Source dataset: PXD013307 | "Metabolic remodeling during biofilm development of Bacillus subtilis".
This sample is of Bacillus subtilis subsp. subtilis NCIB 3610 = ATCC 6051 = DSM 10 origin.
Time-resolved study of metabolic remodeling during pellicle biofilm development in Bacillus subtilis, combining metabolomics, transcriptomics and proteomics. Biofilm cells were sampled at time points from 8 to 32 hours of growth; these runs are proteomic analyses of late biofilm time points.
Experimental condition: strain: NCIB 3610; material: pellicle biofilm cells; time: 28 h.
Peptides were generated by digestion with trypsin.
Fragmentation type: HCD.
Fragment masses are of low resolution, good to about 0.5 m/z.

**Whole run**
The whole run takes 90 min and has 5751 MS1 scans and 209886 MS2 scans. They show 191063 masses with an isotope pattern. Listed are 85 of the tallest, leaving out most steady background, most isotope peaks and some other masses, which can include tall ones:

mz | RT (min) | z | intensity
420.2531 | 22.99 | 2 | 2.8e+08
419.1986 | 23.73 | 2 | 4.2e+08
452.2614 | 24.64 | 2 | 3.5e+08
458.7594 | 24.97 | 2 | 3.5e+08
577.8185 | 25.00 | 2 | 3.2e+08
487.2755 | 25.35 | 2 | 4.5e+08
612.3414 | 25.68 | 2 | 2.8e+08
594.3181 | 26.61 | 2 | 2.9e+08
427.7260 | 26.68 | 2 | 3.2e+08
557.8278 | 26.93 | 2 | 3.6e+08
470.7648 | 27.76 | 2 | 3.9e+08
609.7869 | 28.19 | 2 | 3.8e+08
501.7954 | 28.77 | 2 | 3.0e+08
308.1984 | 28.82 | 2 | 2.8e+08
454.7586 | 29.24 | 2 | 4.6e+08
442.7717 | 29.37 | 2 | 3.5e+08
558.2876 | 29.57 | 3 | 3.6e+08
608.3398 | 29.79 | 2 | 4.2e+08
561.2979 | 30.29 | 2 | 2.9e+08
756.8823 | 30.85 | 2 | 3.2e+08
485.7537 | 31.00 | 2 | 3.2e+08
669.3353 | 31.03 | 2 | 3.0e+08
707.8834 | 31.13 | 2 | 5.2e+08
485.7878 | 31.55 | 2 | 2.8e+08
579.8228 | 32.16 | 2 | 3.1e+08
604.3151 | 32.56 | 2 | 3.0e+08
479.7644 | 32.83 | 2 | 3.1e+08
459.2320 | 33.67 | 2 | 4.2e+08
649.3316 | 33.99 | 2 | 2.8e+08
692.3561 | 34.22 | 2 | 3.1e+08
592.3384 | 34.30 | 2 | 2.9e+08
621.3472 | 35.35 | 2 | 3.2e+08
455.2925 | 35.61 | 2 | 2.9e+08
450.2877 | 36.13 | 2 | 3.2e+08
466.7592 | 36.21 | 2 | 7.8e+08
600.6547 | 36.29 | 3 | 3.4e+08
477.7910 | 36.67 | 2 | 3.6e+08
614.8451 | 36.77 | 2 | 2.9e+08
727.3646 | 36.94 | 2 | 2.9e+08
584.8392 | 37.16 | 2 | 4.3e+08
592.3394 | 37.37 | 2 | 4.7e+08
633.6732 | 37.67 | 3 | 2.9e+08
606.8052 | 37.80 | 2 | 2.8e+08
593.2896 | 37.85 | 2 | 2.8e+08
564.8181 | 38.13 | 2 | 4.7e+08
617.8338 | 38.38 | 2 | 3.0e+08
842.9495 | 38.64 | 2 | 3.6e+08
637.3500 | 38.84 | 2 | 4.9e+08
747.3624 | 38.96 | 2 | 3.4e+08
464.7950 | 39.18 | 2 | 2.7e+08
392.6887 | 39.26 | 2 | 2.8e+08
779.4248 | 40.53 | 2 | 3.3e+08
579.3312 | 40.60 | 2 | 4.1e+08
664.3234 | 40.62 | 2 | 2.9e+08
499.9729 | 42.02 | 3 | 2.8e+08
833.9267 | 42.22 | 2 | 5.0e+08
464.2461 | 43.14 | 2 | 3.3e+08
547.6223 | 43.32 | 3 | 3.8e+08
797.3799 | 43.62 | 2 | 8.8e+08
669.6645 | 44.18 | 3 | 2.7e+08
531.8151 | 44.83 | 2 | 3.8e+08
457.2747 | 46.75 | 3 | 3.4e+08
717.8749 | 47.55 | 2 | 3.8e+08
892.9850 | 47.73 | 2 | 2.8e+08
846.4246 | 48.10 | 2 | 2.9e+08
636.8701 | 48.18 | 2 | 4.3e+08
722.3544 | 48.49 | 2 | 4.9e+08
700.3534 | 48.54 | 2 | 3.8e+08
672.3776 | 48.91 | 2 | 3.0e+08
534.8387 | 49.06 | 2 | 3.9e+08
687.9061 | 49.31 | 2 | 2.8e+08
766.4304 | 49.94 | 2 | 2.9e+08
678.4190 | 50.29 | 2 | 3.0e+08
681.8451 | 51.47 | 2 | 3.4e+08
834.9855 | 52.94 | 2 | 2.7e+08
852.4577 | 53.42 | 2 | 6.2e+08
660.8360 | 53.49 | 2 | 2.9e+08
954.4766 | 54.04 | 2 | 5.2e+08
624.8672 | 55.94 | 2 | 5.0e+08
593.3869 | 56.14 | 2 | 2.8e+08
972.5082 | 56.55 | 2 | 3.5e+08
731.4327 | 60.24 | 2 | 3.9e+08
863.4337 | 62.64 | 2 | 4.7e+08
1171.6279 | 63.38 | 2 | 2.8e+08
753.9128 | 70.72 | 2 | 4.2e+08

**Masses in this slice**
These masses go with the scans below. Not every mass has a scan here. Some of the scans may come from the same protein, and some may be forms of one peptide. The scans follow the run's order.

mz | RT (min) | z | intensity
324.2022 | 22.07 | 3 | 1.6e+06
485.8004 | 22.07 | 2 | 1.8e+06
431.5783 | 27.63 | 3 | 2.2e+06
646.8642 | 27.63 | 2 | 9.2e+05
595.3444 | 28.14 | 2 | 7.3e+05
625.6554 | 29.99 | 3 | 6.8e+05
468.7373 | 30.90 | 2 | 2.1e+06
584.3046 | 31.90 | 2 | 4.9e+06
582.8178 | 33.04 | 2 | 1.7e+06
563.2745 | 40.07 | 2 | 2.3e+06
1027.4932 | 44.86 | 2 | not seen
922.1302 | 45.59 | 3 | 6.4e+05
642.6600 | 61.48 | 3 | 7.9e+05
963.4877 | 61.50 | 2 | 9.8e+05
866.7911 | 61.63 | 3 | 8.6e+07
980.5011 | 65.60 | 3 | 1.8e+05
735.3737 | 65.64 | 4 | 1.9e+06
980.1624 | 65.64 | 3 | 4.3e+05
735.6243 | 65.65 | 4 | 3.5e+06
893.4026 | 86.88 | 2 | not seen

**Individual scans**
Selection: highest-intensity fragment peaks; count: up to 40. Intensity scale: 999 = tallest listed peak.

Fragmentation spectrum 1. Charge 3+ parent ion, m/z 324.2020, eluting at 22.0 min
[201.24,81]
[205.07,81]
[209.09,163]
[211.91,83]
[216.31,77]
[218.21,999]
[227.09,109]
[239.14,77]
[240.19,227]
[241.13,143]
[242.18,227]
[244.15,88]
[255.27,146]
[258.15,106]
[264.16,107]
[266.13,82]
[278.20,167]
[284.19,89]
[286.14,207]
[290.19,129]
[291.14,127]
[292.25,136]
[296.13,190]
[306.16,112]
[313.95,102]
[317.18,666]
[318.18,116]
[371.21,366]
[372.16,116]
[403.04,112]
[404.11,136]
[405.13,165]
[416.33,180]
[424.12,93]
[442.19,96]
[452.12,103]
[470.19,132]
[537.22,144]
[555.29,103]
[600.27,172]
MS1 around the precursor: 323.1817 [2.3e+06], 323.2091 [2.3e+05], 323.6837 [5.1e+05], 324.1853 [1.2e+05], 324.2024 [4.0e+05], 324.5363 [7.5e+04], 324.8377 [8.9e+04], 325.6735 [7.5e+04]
What it could be:
1. LKEPSVVAK	confident, 98%
Annotation: 218.21 (y2); 317.18 (y3); 371.21 (b3); 242.18 (b2); 416.33 (y4); 600.27 (y6); 278.20 (b5^2); 372.16 (b3 iso1); 555.29 (b5)

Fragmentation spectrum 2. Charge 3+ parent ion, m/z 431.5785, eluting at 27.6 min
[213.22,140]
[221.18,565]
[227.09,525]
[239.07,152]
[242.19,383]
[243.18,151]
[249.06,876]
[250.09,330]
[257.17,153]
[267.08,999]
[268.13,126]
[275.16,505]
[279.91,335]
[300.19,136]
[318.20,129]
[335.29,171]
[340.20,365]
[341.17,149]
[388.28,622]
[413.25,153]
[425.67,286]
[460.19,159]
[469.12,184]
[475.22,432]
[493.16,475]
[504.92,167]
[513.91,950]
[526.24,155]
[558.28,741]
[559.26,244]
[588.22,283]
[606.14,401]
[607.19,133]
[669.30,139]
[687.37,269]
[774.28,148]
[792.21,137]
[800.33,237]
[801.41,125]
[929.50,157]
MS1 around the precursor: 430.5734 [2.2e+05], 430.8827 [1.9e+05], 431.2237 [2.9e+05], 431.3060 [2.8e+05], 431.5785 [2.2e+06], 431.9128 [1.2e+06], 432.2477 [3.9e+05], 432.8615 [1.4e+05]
What it could be:
1. EHPELEGIIKK	confident, 99%
Annotation: 267.08 (b2); 513.91 (y9^2); 249.06 (b2-18); 558.28 (y5); 388.28 (y3); 275.16 (y2); 493.16 (b4); 606.14 (b5); 279.91 (y5^2); 425.67 (precursor-18^3); 588.22 (b5-18); 687.37 (y6); 559.26 (y5 iso1); 800.33 (y7); 335.29 (y6-18^2); 504.92 (y9-18^2); 929.50 (y8); 257.17 (y2-18); 239.07 (a2); 774.28 (b7-18); 792.21 (b7); 607.19 (b5 iso1); 801.41 (y7 iso1)

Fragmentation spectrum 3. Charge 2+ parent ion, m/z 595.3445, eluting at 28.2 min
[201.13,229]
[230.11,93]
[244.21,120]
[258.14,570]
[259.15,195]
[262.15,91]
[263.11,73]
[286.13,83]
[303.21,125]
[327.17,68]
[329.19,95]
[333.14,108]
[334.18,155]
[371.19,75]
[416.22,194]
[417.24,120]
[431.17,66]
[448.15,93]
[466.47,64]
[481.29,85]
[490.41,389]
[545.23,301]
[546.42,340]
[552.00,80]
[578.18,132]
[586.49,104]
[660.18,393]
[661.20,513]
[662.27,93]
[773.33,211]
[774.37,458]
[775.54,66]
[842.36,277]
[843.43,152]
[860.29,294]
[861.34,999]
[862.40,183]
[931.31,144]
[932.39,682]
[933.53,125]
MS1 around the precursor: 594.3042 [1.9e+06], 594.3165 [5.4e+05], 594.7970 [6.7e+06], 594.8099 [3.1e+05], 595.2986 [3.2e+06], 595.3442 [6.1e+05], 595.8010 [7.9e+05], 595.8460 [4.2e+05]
What it could be:
1. KEAITVSNVTK	possible, 40%
Annotation: 861.34 (y8); 932.39 (y9); 258.14 (b2); 862.40 (y8 iso1); 933.53 (y9 iso1); 586.49 (precursor-18^2); 329.19 (b3); 230.11 (a2 or y2-18); 431.17 (y8^2)

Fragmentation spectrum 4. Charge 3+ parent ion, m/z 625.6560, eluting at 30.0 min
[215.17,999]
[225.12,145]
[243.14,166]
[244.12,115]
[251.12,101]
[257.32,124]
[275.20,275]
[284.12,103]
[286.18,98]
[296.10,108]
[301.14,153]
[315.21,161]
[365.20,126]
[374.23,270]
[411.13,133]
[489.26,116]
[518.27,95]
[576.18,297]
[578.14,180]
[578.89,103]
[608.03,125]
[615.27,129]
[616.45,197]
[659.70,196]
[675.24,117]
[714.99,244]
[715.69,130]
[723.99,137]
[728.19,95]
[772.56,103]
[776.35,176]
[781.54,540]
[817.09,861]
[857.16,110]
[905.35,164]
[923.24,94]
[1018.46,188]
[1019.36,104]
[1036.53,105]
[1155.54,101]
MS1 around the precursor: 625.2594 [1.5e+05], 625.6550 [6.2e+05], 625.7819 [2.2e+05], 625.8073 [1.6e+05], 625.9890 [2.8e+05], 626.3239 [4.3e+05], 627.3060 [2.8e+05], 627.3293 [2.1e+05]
What it could be:
1. ELADQYHLETVSDVKK	confident, 99%
Annotation: 215.17 (a2 or b4^2); 817.09 (y14^2); 781.54 (y13^2); 576.18 (y5); 275.20 (y2); 374.23 (y3); 714.99 (y12-18^2); 659.70 (y11^2); 1018.46 (y9); 578.14 (y10^2); 776.35 (y7); 243.14 (b2); 905.35 (y8); 225.12 (b2-18); 723.99 (y12^2); 411.13 (b4-18); 675.24 (y6); 489.26 (y4); 857.16 (b7); 296.10 (b3-18); 1019.36 (y9 iso1); 1155.54 (y10); 286.18 (a3)

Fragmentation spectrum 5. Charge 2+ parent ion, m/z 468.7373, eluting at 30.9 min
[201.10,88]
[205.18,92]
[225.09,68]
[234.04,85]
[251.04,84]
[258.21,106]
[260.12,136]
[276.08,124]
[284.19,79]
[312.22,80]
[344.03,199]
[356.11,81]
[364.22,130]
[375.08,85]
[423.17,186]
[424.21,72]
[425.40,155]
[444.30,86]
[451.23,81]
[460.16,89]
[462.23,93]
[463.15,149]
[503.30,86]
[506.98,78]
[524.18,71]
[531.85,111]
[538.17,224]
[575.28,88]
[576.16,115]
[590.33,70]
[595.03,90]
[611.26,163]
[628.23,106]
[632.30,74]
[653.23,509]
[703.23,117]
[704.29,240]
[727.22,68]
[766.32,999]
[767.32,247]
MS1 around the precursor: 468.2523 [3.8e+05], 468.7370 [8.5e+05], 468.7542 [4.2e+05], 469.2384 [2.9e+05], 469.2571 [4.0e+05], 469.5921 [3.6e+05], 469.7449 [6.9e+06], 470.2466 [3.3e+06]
What it could be:
1. AVIDDFEK	confident, 99%
Annotation: 766.32 (y6); 653.23 (y5); 767.32 (y6 iso1); 538.17 (y4); 423.17 (y3); 276.08 (y2); 284.19 (b3)

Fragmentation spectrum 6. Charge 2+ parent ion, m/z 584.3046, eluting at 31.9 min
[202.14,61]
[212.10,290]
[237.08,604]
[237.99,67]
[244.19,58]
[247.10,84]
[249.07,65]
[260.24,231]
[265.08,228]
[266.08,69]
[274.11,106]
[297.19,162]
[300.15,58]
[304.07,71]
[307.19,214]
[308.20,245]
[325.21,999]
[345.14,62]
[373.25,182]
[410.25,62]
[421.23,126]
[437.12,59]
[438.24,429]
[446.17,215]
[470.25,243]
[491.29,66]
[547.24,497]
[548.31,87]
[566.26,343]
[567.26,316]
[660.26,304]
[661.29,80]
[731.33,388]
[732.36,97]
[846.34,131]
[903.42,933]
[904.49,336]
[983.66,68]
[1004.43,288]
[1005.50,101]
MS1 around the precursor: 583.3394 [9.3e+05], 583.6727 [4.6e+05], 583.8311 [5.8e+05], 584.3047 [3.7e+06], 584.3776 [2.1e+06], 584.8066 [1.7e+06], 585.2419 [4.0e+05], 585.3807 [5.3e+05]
What it could be:
1. YTGDALTGTLR	confident, 99%
Annotation: 903.42 (y9); 237.08 (a2); 547.24 (y5); 731.33 (y7); 904.49 (y9 iso1); 660.26 (y6); 1004.43 (y10); 265.08 (b2); 446.17 (y4); 846.34 (y8); 274.11 (y5^2); 1005.50 (y10 iso1); 732.36 (y7 iso1); 548.31 (y5 iso1); 247.10 (b2-18); 661.29 (y6 iso1); 304.07 (b3-18); 437.12 (b4)

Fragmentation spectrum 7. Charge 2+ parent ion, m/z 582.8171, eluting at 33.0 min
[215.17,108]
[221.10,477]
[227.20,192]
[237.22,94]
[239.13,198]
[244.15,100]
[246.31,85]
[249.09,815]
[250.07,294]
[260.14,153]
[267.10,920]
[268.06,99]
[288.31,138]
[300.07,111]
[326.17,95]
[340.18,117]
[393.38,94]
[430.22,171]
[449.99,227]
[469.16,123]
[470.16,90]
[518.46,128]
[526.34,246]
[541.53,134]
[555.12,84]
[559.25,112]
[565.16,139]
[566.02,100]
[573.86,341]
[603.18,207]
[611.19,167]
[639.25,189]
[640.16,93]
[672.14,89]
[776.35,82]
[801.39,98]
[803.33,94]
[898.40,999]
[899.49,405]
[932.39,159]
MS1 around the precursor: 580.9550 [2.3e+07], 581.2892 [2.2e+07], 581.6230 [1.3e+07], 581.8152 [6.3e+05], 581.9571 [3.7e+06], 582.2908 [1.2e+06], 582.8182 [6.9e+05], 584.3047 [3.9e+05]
Against scan 2, this peptide measures about 128.09 Da lighter. Recurring here: scan 2's b2. Shifted by that mass, divided by the ion's charge: that scan's y3 to 260.14 (y2 here), y5 to 430.22 (y4 here), y6 to 559.25 (y5 here), y8 to 801.39 (y7 here), y9^2 to 449.99 (y8^2 here).
What it could be:
1. EHPELEGIIK	confident, 98%
Annotation: 898.40 (y8); 267.10 (b2); 249.09 (b2-18); 899.49 (y8 iso1); 573.86 (precursor-18^2); 449.99 (y8^2); 239.13 (a2); 430.22 (y4); 260.14 (y2); 518.46 (y9^2); 559.25 (y5); 801.39 (y7)

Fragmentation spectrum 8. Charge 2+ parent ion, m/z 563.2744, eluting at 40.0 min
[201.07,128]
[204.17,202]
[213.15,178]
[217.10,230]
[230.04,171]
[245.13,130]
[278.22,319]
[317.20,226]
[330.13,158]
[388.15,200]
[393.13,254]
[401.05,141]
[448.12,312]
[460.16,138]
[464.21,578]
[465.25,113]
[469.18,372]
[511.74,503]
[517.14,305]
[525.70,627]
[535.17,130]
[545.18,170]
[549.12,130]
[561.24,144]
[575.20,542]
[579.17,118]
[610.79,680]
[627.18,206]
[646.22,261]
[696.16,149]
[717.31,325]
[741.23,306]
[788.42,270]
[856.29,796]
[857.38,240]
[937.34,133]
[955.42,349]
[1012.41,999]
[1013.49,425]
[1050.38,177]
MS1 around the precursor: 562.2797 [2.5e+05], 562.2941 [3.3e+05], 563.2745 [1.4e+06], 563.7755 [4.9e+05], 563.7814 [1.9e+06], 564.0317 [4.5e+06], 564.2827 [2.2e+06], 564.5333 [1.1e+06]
What it could be:
1. LGVDNYWMK	confident, 99%
Annotation: 1012.41 (y8); 856.29 (y6); 464.21 (y3); 1013.49 (y8 iso1); 955.42 (y7); 278.22 (y2); 741.23 (y5); 857.38 (y6 iso1); 627.18 (y4); 937.34 (y7-18); 465.25 (y3 iso1)

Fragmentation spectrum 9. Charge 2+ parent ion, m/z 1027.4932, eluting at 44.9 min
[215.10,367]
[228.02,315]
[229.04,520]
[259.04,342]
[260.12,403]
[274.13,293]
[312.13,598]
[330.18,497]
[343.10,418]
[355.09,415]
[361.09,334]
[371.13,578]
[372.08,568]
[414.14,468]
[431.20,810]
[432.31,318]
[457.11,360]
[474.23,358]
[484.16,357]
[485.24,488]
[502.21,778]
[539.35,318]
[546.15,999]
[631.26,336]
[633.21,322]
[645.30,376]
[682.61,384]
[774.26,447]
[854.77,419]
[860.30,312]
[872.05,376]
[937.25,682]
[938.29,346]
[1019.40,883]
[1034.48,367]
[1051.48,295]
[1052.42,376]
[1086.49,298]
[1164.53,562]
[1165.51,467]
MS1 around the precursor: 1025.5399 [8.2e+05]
What it could be:
1. IDTATMQELNYEVDGNLK	confident, 99%
Annotation: 546.15 (y5); 431.20 (y4); 502.21 (b5); 312.13 (b3-18); 1164.53 (y10); 229.04 (b2); 330.18 (b3); 1165.51 (y10 iso1); 774.26 (y7); 260.12 (y2); 645.30 (y6); 474.23 (a5); 484.16 (b5-18); 633.21 (b6); 432.31 (y4 iso1); 1051.48 (y9)

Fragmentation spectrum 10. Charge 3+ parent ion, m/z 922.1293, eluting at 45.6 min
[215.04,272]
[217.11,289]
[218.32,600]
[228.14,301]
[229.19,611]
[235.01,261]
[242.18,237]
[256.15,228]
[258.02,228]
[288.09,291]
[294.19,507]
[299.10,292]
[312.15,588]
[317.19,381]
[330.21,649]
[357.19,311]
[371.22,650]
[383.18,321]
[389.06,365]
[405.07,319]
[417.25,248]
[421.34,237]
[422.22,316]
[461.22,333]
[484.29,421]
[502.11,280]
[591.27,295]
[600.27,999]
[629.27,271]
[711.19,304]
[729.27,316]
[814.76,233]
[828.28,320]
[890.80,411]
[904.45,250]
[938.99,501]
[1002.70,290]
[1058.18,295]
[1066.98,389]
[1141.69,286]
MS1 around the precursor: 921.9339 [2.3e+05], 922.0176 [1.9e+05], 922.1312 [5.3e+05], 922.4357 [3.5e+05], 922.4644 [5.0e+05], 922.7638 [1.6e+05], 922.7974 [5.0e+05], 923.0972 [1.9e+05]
Relative to scan 9, this peptide measures about 710.39 Da heavier. Recurring here: that scan's b2, b3 and b5. Moved by the same mass: scan 9's y4 to 1141.69 (y11 here).
What it could be:
1. IDTATMQELNYEVDGNLKEPSVVAK	confident, 99%
Annotation: 600.27 (y6); 330.21 (b3); 229.19 (b2); 218.32 (y2); 312.15 (b3-18); 484.29 (b5-18); 1066.98 (y19^2); 317.19 (y3); 729.27 (y7); 299.10 (y3-18); 1002.70 (y18^2); 1141.69 (y11); 502.11 (b5); 629.27 (y12^2)

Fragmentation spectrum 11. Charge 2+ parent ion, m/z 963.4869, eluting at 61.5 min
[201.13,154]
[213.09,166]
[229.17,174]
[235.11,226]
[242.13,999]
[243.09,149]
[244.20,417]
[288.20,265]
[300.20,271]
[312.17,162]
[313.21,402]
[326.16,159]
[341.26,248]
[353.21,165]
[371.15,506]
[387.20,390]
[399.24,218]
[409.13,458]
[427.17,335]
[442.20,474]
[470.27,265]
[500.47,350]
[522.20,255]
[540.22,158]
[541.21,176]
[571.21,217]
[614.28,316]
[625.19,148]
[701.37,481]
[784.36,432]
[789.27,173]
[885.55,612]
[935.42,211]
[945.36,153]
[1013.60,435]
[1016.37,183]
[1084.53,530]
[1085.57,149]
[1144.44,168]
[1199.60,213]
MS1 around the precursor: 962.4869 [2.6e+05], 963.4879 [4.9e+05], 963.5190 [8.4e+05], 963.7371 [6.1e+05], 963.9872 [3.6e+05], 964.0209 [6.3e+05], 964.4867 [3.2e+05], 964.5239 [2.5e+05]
What it could be:
1. DPLTIIEQAEDHFIER	confident, 98%
Annotation: 701.37 (y5); 409.13 (b4-18); 427.17 (b4); 522.20 (b5-18); 399.24 (a4 or y3-18); 1016.37 (y8); 1144.44 (y9); 213.09 (b2); 326.16 (b3); 540.22 (b5); 945.36 (y7)

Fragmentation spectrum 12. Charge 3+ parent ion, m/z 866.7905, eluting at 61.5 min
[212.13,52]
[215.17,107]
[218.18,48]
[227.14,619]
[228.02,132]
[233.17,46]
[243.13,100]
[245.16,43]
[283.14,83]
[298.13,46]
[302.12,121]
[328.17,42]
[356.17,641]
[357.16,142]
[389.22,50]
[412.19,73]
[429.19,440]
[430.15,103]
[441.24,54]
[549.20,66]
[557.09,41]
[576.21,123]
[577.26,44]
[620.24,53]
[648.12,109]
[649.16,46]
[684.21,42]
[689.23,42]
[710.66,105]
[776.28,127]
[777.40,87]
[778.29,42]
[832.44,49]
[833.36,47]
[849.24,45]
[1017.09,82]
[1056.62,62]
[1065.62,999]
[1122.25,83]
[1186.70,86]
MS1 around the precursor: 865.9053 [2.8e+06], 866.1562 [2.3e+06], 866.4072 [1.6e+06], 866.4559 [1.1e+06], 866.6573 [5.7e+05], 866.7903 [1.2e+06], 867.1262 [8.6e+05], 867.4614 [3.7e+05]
What it could be:
1. LIEIPGFSC[+57.0215]VKPEGAFYLFPNAK via the M+1 peak	probable, 90%
Annotation: 356.17 (b3); 227.14 (b2); 429.19 (y4); 357.16 (b3 iso1); 576.21 (y5); 215.17 (y4^2); 710.66 (y19^3); 430.15 (y4 iso1); 412.19 (y4-17); 441.24 (a4); 218.18 (y2); 577.26 (y5 iso1); 328.17 (a3); 689.23 (y6)

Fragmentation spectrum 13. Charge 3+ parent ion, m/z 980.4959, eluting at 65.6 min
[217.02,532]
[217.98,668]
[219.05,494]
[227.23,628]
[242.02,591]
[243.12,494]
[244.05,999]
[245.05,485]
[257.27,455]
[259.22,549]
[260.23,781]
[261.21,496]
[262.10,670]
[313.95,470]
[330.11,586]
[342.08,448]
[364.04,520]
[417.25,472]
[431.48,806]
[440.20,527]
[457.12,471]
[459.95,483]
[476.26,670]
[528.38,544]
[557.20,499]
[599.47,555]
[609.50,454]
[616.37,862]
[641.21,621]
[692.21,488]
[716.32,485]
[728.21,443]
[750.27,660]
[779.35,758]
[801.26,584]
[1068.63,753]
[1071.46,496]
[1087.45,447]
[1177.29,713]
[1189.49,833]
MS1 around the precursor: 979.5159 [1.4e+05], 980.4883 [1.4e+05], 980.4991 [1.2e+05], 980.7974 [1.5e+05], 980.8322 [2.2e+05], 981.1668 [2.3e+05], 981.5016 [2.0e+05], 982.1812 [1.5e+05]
What it could be:
1. IGAQSMSESEIIASMLGQLIEHHTDLK via the M+1 peak	possible, 40%
Annotation: 260.23 (y2); 476.26 (y4); 750.27 (y6); 242.02 (b3); 457.12 (b5)

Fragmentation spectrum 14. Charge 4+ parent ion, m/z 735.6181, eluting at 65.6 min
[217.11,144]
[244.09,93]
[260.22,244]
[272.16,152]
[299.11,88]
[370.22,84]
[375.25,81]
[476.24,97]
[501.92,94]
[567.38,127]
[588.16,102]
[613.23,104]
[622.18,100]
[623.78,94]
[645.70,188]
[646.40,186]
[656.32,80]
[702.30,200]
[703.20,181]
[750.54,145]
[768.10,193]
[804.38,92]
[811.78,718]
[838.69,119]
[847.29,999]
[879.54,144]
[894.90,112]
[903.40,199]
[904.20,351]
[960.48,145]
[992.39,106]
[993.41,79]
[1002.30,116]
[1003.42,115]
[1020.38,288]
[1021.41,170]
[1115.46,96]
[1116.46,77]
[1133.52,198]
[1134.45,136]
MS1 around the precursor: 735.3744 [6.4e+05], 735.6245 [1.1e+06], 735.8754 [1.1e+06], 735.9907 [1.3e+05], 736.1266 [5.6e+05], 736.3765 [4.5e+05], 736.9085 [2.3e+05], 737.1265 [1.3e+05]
What it could be:
1. IGAQSMSESEIIASMLGQ[+0.9840]LIEHHTDLK	likely, 70%
2. IGAQSMSESEIIASMLGQLIEHHTDLK via the M+1 peak	unlikely, 5%
Annotation under the best match: 847.29 (y15^2); 811.78 (y14^2); 904.20 (y16^2); 1020.38 (b10); 260.22 (y2); 1133.52 (b11); 646.40 (y11^2); 1021.41 (b10 iso1); 750.54 (y6); 960.48 (y17^2); 879.54 (y7); 1134.45 (b11 iso1); 992.39 (y8); 613.23 (y5); 588.16 (b6); 476.24 (y4); 1115.46 (b11-18); 804.38 (b8); 370.22 (b4); 375.25 (y3); 993.41 (y8 iso1)

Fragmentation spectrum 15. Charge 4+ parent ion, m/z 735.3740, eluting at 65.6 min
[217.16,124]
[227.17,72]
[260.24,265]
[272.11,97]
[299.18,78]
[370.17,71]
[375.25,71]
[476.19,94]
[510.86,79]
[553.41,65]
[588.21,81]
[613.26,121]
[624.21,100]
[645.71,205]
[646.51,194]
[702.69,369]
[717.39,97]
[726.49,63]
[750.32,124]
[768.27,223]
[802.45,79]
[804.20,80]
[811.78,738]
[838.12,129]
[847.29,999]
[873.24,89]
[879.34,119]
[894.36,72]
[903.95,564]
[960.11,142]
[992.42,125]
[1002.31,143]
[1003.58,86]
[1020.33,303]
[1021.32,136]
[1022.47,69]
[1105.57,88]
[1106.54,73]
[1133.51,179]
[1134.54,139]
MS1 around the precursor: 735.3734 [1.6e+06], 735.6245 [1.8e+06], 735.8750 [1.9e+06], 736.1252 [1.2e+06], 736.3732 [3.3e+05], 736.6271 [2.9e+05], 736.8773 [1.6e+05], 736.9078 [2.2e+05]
What it could be:
1. IGAQSMSESEIIASMLGQLIEHHTDLK	confident, 99%
Annotation: 847.29 (y15^2); 811.78 (y14^2); 903.95 (y16^2); 702.69 (b14^2); 1020.33 (b10); 260.24 (y2); 768.27 (b15^2 or y13^2); 645.71 (y11^2); 1133.51 (b11); 1002.31 (b10-18); 960.11 (y17^2); 1134.54 (b11 iso1); 1021.32 (b10 iso1); 992.42 (y8); 750.32 (y6); 613.26 (y5); 879.34 (y7); 476.19 (y4); 873.24 (b9-18); 1105.57 (y9); 588.21 (b6); 804.20 (b8); 802.45 (y14-18^2); 510.86 (b10^2); 1106.54 (y9 iso1); 370.17 (b4); 375.25 (y3); 553.41 (y9^2)

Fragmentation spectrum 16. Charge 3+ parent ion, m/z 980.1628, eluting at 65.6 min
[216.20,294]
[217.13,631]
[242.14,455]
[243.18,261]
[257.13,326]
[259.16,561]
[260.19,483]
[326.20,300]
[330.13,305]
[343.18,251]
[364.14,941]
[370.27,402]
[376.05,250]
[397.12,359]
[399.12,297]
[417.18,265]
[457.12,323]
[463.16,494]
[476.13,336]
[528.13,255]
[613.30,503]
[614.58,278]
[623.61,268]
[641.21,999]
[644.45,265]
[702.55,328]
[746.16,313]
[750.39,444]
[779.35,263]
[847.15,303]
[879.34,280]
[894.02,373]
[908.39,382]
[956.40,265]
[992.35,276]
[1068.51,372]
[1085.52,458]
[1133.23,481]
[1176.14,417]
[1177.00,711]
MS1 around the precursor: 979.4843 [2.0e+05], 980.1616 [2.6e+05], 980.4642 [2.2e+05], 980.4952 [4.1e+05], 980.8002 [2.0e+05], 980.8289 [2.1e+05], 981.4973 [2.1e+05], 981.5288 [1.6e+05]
Same neutral mass as scan 15, at another charge and at about the same time. Recurring here: scan 15's b4, y2, y4, y5, y6, y7 and y15^2.
What it could be:
1. IGAQSMSESEIIASMLGQLIEHHTDLK	confident, 99%
Annotation: 613.30 (y5); 260.19 (y2); 242.14 (b3); 750.39 (y6); 1176.14 (y21^2); 370.27 (b4); 908.39 (b18-18^2); 1068.51 (y19^2); 476.13 (y4); 702.55 (y12^2 or b14^2); 457.12 (b5); 847.15 (y15^2); 879.34 (y7); 992.35 (y8 or a10); 376.05 (y6^2)

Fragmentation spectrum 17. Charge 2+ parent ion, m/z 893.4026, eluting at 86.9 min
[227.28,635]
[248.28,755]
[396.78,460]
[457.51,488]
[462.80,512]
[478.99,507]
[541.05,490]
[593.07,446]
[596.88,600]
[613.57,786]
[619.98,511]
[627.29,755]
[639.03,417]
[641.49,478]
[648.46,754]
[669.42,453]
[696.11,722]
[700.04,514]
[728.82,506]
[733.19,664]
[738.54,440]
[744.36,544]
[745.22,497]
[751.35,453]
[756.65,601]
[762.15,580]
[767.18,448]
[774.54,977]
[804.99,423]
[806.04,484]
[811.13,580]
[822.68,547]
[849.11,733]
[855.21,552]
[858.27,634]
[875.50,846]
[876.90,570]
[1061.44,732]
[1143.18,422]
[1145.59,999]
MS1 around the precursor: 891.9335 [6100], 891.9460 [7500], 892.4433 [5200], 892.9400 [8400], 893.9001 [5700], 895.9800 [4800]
What it could be: unidentified

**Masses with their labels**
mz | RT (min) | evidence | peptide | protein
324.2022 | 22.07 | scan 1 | LKEPSVVAK | opuBC (or a close relative)
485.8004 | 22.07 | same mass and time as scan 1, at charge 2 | LKEPSVVAK | opuBC (or a close relative)
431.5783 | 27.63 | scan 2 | EHPELEGIIKK | opuBC
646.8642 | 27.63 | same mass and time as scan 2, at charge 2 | EHPELEGIIKK | opuBC
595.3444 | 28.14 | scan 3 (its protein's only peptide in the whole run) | KEAITVSNVTK (only a guess) | ABC transporter ATP-binding protein (A0AAP1EBE3), if the peptide is right (rests on one peptide)
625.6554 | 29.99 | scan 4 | ELADQYHLETVSDVKK | opuBC
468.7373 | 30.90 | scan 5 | AVIDDFEK | csaA
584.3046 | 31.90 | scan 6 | YTGDALTGTLR | opuBC
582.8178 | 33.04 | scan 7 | EHPELEGIIK | opuBC
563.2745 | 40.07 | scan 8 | LGVDNYWMK | opuBC
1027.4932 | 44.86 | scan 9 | IDTATMQELNYEVDGNLK | opuBC
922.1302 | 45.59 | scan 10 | IDTATMQELNYEVDGNLKEPSVVAK | opuBC
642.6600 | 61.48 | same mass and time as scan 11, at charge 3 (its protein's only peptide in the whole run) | DPLTIIEQAEDHFIER | yvaV (rests on one peptide)
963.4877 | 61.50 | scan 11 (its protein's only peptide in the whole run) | DPLTIIEQAEDHFIER | yvaV (rests on one peptide)
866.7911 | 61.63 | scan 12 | LIEIPGFSC[+57.0215]VKPEGAFYLFPNAK via the M+1 peak | aspB
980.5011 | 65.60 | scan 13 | IGAQSMSESEIIASMLGQLIEHHTDLK via the M+1 peak (only a guess) | opuBC, if the peptide is right
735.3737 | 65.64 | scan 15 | IGAQSMSESEIIASMLGQLIEHHTDLK | opuBC
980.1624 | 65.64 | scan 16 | IGAQSMSESEIIASMLGQLIEHHTDLK | opuBC
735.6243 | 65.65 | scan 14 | IGAQSMSESEIIASMLGQ[+0.9840]LIEHHTDLK (uncertain) | opuBC, if the peptide is right
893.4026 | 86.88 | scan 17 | unassigned | -

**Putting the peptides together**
- Scans 1, 2, 4, 6, 7, 8, 9, 10, 15 and 16: 9 peptides of Choline-binding protein (opuBC, Q45462). These scans cover residues 38-64, 93-103, 146-161, 168-176, 256-266 and 271-295 of its 306 residues. 1 of the peptides could also come from a close relative. Scans 13 and 14 may belong here too.